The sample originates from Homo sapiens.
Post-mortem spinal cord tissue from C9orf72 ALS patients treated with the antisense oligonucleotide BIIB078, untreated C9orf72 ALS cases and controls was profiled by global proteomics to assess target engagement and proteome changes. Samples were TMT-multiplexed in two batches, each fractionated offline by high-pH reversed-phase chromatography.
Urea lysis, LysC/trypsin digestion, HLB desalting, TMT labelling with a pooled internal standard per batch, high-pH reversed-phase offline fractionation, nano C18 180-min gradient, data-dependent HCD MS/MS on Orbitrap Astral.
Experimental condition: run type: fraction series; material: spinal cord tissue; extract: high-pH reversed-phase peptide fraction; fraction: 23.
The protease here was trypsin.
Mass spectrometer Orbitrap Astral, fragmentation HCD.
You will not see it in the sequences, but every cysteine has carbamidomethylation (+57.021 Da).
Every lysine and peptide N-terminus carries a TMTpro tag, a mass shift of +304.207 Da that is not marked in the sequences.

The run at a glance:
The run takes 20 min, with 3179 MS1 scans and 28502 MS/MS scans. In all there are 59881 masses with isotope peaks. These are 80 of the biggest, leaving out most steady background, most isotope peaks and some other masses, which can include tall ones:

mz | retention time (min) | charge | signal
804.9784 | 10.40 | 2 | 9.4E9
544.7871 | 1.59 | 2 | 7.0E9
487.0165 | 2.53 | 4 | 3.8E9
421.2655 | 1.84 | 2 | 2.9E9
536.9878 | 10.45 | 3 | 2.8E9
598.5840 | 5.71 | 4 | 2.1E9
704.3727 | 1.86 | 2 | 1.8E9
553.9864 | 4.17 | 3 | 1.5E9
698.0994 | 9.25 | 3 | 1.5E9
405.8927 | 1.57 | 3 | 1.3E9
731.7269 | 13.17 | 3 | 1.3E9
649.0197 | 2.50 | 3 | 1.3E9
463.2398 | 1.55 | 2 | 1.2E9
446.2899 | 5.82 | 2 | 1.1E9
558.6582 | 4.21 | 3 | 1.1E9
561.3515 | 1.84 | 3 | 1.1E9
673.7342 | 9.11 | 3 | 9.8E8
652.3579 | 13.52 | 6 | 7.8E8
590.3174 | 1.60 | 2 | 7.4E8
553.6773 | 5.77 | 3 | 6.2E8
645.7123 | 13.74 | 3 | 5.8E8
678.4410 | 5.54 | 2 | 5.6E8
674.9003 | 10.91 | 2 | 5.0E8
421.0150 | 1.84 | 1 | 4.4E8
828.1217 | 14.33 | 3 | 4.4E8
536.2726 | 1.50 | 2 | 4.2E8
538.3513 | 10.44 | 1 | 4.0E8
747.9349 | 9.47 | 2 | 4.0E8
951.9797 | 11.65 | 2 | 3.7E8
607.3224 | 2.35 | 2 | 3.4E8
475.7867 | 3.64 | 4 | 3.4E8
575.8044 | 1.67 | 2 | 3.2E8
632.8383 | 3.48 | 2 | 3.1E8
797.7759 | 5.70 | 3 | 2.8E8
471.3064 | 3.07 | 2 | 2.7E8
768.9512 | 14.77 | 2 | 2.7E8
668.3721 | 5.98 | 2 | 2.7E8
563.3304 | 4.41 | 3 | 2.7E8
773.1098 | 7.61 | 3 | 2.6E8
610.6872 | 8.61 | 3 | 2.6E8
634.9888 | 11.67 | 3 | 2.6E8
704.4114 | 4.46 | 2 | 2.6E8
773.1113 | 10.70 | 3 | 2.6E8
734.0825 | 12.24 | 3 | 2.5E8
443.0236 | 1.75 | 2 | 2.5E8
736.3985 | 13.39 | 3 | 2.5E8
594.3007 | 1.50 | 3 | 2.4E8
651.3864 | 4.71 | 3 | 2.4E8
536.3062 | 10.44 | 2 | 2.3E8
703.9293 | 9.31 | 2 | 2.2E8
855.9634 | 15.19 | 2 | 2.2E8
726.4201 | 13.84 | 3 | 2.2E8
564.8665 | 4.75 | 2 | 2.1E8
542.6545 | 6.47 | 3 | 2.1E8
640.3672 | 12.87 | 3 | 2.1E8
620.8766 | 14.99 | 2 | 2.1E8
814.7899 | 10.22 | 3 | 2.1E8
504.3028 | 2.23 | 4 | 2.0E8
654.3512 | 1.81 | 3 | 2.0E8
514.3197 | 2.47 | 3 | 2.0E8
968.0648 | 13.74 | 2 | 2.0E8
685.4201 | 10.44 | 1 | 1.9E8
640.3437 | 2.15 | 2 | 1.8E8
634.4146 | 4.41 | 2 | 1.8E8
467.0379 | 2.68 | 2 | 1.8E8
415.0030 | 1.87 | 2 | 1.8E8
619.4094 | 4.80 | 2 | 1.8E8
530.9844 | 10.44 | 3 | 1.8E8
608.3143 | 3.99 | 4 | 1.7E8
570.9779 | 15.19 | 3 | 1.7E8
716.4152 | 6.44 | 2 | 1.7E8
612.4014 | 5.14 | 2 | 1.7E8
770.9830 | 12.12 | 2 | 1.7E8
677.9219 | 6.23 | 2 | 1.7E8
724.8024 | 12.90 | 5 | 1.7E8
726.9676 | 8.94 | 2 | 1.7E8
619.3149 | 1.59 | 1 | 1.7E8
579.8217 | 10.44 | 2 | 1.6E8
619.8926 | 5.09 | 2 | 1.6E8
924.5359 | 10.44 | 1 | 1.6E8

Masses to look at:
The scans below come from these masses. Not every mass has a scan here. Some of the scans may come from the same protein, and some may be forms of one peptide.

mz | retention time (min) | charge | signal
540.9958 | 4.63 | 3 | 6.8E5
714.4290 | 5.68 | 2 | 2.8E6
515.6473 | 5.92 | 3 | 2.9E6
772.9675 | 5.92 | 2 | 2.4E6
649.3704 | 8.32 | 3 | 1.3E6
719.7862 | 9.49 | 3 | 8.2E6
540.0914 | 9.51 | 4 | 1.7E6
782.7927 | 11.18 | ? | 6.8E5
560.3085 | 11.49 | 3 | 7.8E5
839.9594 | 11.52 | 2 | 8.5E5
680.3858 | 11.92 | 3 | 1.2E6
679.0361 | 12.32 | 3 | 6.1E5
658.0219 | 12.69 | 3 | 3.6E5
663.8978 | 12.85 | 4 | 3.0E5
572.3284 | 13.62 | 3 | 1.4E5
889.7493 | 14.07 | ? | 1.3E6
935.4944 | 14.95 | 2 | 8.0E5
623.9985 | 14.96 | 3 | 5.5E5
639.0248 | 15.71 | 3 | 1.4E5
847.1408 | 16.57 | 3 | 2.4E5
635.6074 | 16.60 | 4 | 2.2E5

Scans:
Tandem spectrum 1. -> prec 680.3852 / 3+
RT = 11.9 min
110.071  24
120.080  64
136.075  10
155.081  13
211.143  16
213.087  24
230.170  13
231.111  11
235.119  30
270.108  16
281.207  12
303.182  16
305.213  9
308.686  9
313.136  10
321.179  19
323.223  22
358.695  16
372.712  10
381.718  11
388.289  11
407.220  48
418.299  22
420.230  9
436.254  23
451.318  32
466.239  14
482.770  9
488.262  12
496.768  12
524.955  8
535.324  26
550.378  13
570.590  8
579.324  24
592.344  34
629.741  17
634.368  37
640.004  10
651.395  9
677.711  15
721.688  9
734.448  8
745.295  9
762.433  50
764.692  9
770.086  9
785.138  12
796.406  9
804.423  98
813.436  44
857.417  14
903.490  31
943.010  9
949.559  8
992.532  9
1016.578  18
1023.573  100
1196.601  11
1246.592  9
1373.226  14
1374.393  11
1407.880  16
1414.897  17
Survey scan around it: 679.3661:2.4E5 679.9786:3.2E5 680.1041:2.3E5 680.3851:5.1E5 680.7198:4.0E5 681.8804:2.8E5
Fragment matches:
y4 466.239
y5 +I 579.324
y6^2 +H 358.695
y7 +P 813.436
y7^2 407.220
y9 +PL 1023.573
b1 +M 436.254
b2 +V 535.324
b3 +G 592.344
b5 +PD 804.423
b6 +V 903.490
b7 +I 1016.578
y7-NH3 796.406
int(GP) 155.081
int(IP) 211.143
int(PD) 213.087
int(PH) 235.119
int(GPD) 270.108
H immonium 110.071
Y immonium 136.075
tag ion 305.213
ID: MVGPDVIPLPHIYGAR - 99%

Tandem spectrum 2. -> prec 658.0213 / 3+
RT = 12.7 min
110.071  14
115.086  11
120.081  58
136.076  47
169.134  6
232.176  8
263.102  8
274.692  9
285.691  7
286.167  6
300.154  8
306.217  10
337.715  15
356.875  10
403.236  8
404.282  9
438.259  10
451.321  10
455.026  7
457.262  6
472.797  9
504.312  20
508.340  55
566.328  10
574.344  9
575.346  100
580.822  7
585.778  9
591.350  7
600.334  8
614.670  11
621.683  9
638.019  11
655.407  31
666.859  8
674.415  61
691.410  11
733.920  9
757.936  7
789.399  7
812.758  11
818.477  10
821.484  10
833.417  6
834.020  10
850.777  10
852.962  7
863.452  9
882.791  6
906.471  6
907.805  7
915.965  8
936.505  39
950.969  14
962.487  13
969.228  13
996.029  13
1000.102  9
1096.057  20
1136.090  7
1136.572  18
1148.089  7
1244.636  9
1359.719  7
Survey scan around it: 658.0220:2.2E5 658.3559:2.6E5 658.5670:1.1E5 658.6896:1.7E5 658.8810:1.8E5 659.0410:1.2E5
Fragment matches:
y1 +K 451.321
y2 +G 508.340
y3 +F 655.407
y4 +Y 818.477
b3 +GAA 504.312
b4 +A 575.346
b5 +V 674.415
b6 +F 821.484
b7 +D 936.505
b9-H2O 1136.572
int(FD) 263.102
F immonium 120.081
Y immonium 136.076
ID: GAAAVFDMSYFGK - 99%

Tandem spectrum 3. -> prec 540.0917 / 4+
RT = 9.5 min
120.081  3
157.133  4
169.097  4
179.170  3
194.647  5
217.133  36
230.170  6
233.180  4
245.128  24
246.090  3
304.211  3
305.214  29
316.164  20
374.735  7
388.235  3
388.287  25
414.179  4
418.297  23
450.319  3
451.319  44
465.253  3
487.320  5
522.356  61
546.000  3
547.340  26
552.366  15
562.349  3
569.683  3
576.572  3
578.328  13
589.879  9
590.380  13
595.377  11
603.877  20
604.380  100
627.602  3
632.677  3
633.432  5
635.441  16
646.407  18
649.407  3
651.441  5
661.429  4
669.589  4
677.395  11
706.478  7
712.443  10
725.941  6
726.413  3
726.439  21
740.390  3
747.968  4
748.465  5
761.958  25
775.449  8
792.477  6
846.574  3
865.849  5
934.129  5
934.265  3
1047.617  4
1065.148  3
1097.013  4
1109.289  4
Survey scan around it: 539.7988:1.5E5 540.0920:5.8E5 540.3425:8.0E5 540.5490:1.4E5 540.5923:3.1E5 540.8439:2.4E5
Fragment matches:
y1 +K 451.319
y2 +A 522.356
y3 +I 635.441
y4 +A 706.478
b1 +I 418.297
b2 +E 547.340
b3 +V 646.407
b4 +E 775.449
b5^2 +K 604.380
b7^2 +PF 726.439
b8^2 +A 761.958
y8-NH3^2 747.968
b5-H2O^2 595.377
int(PF-CO) 217.133
int(PF) 245.128
int(PFA) 316.164
int(EK) 562.349
int(KPFA) 748.465
F immonium 120.081
tag ion 305.214
ID: IEVEKPFAIAK - 99%

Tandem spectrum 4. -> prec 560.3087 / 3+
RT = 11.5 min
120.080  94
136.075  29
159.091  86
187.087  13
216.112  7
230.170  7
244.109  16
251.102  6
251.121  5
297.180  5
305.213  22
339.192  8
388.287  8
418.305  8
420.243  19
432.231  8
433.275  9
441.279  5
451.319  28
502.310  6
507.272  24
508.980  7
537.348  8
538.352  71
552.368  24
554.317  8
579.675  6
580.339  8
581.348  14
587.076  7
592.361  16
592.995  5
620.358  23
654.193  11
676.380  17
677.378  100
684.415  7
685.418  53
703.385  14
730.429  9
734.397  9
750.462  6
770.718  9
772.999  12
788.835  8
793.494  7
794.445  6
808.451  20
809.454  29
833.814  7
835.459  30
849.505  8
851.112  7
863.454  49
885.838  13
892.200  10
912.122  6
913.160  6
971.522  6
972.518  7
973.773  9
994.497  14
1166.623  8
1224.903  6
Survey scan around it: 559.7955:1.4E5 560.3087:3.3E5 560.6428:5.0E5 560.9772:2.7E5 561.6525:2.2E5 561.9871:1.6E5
Fragment matches:
y1 +K 451.319
y2 +S 538.352
y3 +F 685.418
b1 +D 420.243
b2 +S 507.272
b3 +I 620.358
b4 +G 677.378
b5 +W 863.454
b6 +M 994.497
a3 592.361
a5 835.459
int(GW-CO) 216.112
int(GW) 244.109
F immonium 120.080
W immonium 159.091
tag ion 305.213
ID: DSIGWMFSK - 99%

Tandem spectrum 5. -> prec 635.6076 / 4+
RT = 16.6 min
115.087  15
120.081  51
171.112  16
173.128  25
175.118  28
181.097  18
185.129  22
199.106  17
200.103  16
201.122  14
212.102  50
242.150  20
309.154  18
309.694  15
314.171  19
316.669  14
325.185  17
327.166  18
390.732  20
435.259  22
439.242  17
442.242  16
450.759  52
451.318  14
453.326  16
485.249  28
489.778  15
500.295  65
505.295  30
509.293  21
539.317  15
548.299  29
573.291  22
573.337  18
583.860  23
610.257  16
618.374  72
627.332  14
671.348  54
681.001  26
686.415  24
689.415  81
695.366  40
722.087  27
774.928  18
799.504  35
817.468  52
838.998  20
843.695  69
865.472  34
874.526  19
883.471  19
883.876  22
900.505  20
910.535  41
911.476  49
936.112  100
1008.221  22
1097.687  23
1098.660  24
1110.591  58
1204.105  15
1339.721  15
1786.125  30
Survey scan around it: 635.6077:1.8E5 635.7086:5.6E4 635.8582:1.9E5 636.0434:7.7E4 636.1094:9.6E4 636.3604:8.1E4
Fragment matches:
y1 +R 175.118
y3 +YF 485.249
y5 +VS 671.348
y9 1110.591
b2 +EA 505.295
b3 +L 618.374
b4 +A 689.415
b5 +Q 817.468
b6-H2O 900.505
int(PTQ-H2O) 309.154
int(LAE) 314.171
int(PTQ) 327.166
int(PTQLV) 539.317
F immonium 120.081
ID: EALAQTVLAEVPTQLVSYFR - 90%
Likely co-fragmented peptide: NEFIGLQLLDVLAR, charge 3, m/z 635.71; its peaks: b2 548.299, y5 573.337, y6 686.415, b3 695.366, y7 799.504, b5 865.472

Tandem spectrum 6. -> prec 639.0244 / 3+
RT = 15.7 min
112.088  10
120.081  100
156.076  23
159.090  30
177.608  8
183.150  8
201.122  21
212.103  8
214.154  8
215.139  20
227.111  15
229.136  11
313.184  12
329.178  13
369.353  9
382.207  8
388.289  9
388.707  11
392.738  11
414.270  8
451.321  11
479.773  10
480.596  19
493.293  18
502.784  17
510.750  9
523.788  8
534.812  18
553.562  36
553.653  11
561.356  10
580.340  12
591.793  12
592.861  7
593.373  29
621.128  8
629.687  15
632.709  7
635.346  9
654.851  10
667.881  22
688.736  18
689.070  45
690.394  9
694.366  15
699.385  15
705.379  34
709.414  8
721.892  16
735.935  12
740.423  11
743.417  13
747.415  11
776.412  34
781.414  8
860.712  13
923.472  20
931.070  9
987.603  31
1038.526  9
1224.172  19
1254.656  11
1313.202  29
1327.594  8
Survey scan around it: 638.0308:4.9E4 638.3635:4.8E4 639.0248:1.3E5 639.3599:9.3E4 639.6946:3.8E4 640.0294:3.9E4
Fragment matches:
y1 +H 156.076
y2 +A 227.111
b2 +TS 493.293
b4 +PD 705.379
b5 +A 776.412
b6 +F 923.472
y6-NH3 635.346
y12-NH3^2 654.851
int(QLA) 313.184
F immonium 120.081
ID: TSPDAFVQLALQLAH - 70%; or TSPDAFVQIALQLAH - 5%
I/L variants: identical fragment masses.

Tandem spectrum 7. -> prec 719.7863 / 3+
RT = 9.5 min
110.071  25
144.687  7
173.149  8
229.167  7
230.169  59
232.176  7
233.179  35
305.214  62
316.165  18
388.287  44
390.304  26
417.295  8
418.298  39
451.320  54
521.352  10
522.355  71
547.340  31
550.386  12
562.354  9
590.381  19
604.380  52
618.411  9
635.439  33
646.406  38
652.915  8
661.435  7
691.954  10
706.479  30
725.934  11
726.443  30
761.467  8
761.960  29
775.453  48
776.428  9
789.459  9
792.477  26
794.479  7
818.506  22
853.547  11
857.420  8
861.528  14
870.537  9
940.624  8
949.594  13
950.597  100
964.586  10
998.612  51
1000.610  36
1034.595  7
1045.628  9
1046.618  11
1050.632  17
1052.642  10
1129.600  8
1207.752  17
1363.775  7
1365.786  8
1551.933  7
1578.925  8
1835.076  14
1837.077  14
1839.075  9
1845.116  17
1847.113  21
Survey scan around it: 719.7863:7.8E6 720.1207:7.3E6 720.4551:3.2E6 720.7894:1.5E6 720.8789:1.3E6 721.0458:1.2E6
The same neutral mass as scan 3, in a different charge state and at about the same time. The peaks in common include scan 3's b4, b5^2, b7^2, b8^2, y1, y2, y3 and y4.
Fragment matches:
y1 +K 451.320
y2 +A 522.355
y3 +I 635.439
y4 +A 706.479
y5 +F 853.547
y6 +P 950.597
y7^2 +K 691.954
y10^2 +EVE 870.537
b1 +I 418.298
b2 +E 547.340
b3 +V 646.406
b4 +E 775.453
b5 +K 1207.752
b5^2 604.380
b7^2 +PF 726.443
b8^2 +A 761.960
b9^2 +I 818.506
y10-H2O^2 861.528
a1 390.304
a3 618.411
int(PFA) 316.165
int(EK) 562.354
tag ion 305.214
ID: IEVEKPFAIAK - 99%

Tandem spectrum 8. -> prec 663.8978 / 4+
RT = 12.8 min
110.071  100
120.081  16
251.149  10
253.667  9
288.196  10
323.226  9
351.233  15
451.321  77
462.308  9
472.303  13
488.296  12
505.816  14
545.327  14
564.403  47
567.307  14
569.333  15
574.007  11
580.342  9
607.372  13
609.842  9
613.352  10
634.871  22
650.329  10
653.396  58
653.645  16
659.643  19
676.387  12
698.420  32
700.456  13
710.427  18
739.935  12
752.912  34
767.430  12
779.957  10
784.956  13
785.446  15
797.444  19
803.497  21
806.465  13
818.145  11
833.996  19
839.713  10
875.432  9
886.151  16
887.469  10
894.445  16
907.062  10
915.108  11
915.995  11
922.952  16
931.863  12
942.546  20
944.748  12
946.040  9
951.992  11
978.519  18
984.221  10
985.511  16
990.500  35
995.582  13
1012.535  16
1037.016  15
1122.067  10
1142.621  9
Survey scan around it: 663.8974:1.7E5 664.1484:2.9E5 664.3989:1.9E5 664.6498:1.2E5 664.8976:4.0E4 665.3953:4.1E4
Fragment matches:
y1 +K 451.321
y2 +I 564.403
y3^2 +H 351.233
y5^2 +LE 472.303
b1 +R(+0.98) 462.308
b2^2 +L 288.196
b4 +ID 803.497
b8^2 634.871
b7-NH3^2 569.333
b12-NH3^2 797.444
precursor-NH3^4 659.643
H immonium 110.071
ID: R(+0.98)LIDLHTNVATAVLEHIK - 40%

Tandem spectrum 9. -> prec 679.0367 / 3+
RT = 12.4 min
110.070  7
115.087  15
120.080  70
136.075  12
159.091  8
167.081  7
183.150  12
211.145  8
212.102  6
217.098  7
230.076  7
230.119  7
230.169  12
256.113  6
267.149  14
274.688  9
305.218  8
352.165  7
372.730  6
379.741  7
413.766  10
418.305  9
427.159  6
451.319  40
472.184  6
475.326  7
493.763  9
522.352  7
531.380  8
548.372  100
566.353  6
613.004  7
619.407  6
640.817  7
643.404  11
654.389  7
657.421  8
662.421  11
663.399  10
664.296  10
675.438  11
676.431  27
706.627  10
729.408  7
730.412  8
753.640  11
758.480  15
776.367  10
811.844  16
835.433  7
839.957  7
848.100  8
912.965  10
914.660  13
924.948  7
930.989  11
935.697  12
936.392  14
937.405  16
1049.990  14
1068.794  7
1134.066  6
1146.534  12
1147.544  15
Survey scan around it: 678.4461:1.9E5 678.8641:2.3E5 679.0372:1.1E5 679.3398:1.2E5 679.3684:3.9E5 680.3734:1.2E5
Fragment matches:
y6 776.367
y7 +C 936.392
y9 +PL 1146.534
b1 +L 418.305
b2 +L 531.380
b4 +GS 675.438
b4-H2O 657.421
b5-H2O 758.480
W immonium 159.091
y9 isotope 1147.544
ID: LLGSTIPLCSAQWER - 90%

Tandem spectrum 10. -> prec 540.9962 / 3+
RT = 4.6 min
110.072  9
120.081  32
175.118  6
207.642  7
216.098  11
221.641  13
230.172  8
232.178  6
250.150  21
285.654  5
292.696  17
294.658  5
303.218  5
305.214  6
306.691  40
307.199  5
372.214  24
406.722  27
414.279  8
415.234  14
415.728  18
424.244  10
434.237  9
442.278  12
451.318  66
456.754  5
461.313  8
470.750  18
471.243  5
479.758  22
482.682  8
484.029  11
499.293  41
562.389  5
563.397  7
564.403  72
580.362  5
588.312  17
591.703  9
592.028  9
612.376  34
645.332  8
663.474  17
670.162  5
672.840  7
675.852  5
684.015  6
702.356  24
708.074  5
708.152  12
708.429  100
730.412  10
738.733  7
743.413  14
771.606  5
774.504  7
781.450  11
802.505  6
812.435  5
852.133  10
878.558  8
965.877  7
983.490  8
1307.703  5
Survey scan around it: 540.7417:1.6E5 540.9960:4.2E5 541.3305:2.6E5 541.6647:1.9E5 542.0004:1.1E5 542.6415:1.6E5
Fragment matches:
y1 +K 451.318
y2 +I 564.403
y3 +V 663.474
y5 +SQ 878.558
b1 +H 442.278
b1^2 221.641
b2 +G 499.293
b2^2 250.150
b3 +L 612.376
b3^2 306.691
b4 +M 743.413
b4^2 372.214
b5^2 +S 415.728
b6^2 +Q 479.758
y4-NH3 774.504
b5-H2O 812.435
b5-H2O^2 406.722
b6-H2O^2 470.750
b6-NH3^2 471.243
a1 414.279
int(SQ) 216.098
H immonium 110.072
tag ion 305.214
ID: HGLMSQVIK - 99%

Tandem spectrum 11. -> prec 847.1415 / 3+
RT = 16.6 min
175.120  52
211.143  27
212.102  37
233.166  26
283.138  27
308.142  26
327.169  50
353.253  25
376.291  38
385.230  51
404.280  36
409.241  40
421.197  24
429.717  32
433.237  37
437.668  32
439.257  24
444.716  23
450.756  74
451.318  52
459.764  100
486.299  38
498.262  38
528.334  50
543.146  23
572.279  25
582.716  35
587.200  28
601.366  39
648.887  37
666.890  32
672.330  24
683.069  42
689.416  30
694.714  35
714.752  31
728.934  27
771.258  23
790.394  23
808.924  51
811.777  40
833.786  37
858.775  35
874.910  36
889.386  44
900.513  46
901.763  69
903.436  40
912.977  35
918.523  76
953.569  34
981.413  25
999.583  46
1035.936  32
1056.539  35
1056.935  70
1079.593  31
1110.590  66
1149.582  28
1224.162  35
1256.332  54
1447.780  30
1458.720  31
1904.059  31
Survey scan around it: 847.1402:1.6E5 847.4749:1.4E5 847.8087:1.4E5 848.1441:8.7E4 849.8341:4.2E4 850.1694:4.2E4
The same neutral mass as scan 5, at another charge and at about the same time. Shared peaks include that scan's b4, y1 and y9.
Fragment matches:
y1 +R 175.120
y4 +SYF 572.279
y9 1110.590
b4 689.416
b6 +QT 918.523
y5-H2O^2 327.169
y8-H2O^2 498.262
y17-H2O 1904.059
b6-H2O 900.513
b7-H2O 999.583
ID: EALAQTVLAEVPTQLVSYFR - 90%

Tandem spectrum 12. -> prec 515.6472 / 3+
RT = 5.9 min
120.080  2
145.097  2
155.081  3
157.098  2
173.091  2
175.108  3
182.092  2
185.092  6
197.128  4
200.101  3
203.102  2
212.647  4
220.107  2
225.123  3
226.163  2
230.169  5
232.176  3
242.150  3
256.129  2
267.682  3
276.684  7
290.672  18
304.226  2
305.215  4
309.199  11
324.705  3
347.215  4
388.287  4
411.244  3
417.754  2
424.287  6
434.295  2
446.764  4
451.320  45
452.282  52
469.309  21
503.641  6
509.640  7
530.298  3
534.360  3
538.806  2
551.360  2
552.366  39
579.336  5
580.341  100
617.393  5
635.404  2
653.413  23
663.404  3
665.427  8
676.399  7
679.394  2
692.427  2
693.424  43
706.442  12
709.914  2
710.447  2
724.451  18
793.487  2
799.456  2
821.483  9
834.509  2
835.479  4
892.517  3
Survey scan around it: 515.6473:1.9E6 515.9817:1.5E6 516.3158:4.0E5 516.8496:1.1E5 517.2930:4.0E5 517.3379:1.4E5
Fragment matches:
y1 +K 451.320
y1^2 226.163
y2 +T 552.366
y2^2 276.684
y3 +T 653.413
y4 +A 724.451
b1 +F 452.282
b2 +Q 580.341
b3 +L 693.424
b4 +Q 821.483
b5 +A 892.517
y1-NH3 434.295
y2-H2O 534.360
y2-H2O^2 267.682
y3-H2O 635.404
y4-H2O 706.442
y5-NH3 835.479
y5-H2O^2 417.754
b3-NH3 676.399
a1 424.287
a3 665.427
a4 793.487
precursor-H2O^3 509.640
int(AT-CO) 145.097
int(AT-H2O) 155.081
int(AT) 173.091
int(TT-CO) 175.108
int(TT-H2O) 185.092
int(QA) 200.101
int(TT) 203.102
int(QL) 242.150
F immonium 120.080
tag ion 305.215
ID: FQLQATTK - 99%

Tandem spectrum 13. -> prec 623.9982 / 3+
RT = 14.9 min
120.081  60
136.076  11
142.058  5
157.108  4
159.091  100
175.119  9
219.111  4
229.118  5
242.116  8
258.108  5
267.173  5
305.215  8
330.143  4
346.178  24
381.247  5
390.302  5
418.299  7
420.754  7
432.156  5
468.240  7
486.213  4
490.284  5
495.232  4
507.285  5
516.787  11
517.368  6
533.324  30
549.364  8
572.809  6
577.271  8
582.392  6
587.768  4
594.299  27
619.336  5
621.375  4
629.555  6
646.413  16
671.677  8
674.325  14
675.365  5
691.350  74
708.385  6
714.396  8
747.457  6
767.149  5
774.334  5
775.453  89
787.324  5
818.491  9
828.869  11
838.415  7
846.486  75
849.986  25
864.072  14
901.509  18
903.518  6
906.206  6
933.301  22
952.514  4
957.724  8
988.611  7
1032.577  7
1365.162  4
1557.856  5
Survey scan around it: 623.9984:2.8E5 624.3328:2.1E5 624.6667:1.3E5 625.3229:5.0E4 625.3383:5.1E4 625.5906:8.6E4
Fragment matches:
y1 +R 175.119
y6 594.299
y7 +P 691.350
y7^2 346.178
y8 +F 838.415
b1 +L 418.299
b2 +D 533.324
b3 +L 646.413
b4 +E 775.453
b5 +A 846.486
b6 +W 1032.577
y1-H2O 157.108
y6-NH3 577.271
y7-NH3 674.325
a1 390.302
a4 747.457
a5 818.491
int(AF) 219.111
int(DL) 229.118
F immonium 120.081
W immonium 159.091
tag ion 305.215
ID: LDLEAWFPGSGAFR - 99%

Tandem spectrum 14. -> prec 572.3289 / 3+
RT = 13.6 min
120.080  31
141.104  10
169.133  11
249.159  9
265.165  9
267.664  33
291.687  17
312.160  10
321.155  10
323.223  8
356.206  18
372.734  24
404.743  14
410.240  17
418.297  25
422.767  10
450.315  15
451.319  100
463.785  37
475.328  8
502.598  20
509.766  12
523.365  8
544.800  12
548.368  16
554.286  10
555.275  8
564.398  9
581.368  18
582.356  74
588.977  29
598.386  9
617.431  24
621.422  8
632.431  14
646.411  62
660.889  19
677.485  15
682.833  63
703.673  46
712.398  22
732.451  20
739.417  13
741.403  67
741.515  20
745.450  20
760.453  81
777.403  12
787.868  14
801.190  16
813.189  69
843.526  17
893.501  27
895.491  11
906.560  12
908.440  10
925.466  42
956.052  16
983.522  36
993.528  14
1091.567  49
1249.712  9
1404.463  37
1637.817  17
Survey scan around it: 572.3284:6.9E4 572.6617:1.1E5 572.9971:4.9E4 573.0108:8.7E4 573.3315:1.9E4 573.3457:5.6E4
Fragment matches:
y1 +K 451.319
y2 +M 582.356
y2^2 291.687
y3^2 +E 356.206
b1 +I 418.297
b3 +LD 646.411
b4 +N 760.453
ID: ILDNLMEMK - 98%

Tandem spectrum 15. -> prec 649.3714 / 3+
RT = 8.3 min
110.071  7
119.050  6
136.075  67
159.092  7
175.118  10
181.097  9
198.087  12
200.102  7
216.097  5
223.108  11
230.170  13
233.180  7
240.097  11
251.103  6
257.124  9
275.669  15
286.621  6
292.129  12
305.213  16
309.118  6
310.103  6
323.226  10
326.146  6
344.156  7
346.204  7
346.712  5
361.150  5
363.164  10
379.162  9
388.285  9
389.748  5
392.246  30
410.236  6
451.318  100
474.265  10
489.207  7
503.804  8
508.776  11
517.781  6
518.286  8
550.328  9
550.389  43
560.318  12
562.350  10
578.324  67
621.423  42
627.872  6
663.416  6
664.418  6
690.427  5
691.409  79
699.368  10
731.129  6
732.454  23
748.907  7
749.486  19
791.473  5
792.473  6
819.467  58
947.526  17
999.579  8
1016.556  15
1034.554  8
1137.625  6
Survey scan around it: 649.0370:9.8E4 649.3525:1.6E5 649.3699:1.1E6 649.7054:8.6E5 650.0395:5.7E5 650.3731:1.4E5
Fragment matches:
y1 +K 451.318
y2 +V 550.389
y3 +A 621.423
y4 +Q 749.486
y6 +SY 999.579
b1 +S 392.246
b2 +W 578.324
b3 +L 691.409
b4 +Q 819.467
b5 +Q 947.526
b6 +S 1034.554
y4-NH3 732.454
b2-H2O 560.318
b6-H2O 1016.556
a2 550.328
a3 663.416
a4 791.473
int(QS-H2O) 198.087
int(QA) 200.102
int(QS) 216.097
int(SY-CO) 223.108
int(SY) 251.103
int(QQ) 257.124
int(YQ) 292.129
int(QQS-H2O) 326.146
int(QQS) 344.156
int(QSY-H2O) 361.150
int(YQA) 363.164
int(QSY) 379.162
Y immonium 136.075
W immonium 159.092
tag ion 305.213
ID: SWLQQSYQAVK - 99%

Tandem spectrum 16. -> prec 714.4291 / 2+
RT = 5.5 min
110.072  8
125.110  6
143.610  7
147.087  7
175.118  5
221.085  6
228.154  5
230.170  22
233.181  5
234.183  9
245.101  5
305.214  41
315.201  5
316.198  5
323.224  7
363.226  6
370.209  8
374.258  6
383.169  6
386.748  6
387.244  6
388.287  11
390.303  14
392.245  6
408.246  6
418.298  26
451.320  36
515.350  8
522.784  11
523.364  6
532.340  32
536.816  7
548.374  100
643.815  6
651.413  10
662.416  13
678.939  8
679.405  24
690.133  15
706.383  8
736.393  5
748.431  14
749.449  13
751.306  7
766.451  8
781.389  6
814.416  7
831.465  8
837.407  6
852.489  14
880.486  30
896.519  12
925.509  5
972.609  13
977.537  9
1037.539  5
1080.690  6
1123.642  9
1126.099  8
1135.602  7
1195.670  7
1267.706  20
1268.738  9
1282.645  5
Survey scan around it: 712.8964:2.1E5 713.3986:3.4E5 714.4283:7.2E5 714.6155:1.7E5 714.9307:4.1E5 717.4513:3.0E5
Fragment matches:
y1 +K 451.320
y2 +P 548.374
y3 +N 662.416
y4 +S 749.449
y5 +F 896.519
b1 +I 418.298
b2 +N 532.340
b3 +F 679.405
b5 +SN 880.486
b6 +P 977.537
b4-H2O 748.431
a1 390.303
a3 651.413
a5 852.489
tag ion 305.214
ID: INFSNPK - 99%

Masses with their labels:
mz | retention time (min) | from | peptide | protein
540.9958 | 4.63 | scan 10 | HGLMSQVIK | COPS5
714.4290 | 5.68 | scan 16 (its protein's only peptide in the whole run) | INFSNPK | RCAN2 (rests on one peptide)
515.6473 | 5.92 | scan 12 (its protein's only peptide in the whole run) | FQLQATTK | L1CAM (rests on one peptide)
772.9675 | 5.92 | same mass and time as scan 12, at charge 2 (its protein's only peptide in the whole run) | FQLQATTK | L1CAM (rests on one peptide)
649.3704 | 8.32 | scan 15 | SWLQQSYQAVK | BSDC1
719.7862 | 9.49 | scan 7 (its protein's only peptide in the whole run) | IEVEKPFAIAK | PPIB (rests on one peptide)
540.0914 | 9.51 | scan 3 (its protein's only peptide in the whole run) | IEVEKPFAIAK | PPIB (rests on one peptide)
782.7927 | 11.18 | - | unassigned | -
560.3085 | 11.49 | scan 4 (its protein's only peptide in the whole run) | DSIGWMFSK | SPOCK2 (rests on one peptide)
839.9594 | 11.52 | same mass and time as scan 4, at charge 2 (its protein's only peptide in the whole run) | DSIGWMFSK | SPOCK2 (rests on one peptide)
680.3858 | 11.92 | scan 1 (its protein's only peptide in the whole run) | MVGPDVIPLPHIYGAR | ENTREP1 (rests on one peptide)
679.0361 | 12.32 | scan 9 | LLGSTIPLCSAQWER | CPT1A
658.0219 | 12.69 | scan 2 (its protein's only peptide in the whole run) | GAAAVFDMSYFGK | SARDH (rests on one peptide)
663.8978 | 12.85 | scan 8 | R(+0.98)LIDLHTNVATAVLEHIK (only a guess) | SCFD1, if the peptide is right
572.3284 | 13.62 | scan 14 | ILDNLMEMK | SCFD1
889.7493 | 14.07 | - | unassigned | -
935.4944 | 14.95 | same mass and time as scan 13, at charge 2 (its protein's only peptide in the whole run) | LDLEAWFPGSGAFR | SARS1 (rests on one peptide)
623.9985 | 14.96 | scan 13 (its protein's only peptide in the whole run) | LDLEAWFPGSGAFR | SARS1 (rests on one peptide)
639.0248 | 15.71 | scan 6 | TSPDAFVQLALQLAH (uncertain) | CPT1A (or a close relative), if the peptide is right
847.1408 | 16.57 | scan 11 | EALAQTVLAEVPTQLVSYFR | CPNE1
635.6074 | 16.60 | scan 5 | EALAQTVLAEVPTQLVSYFR | CPNE1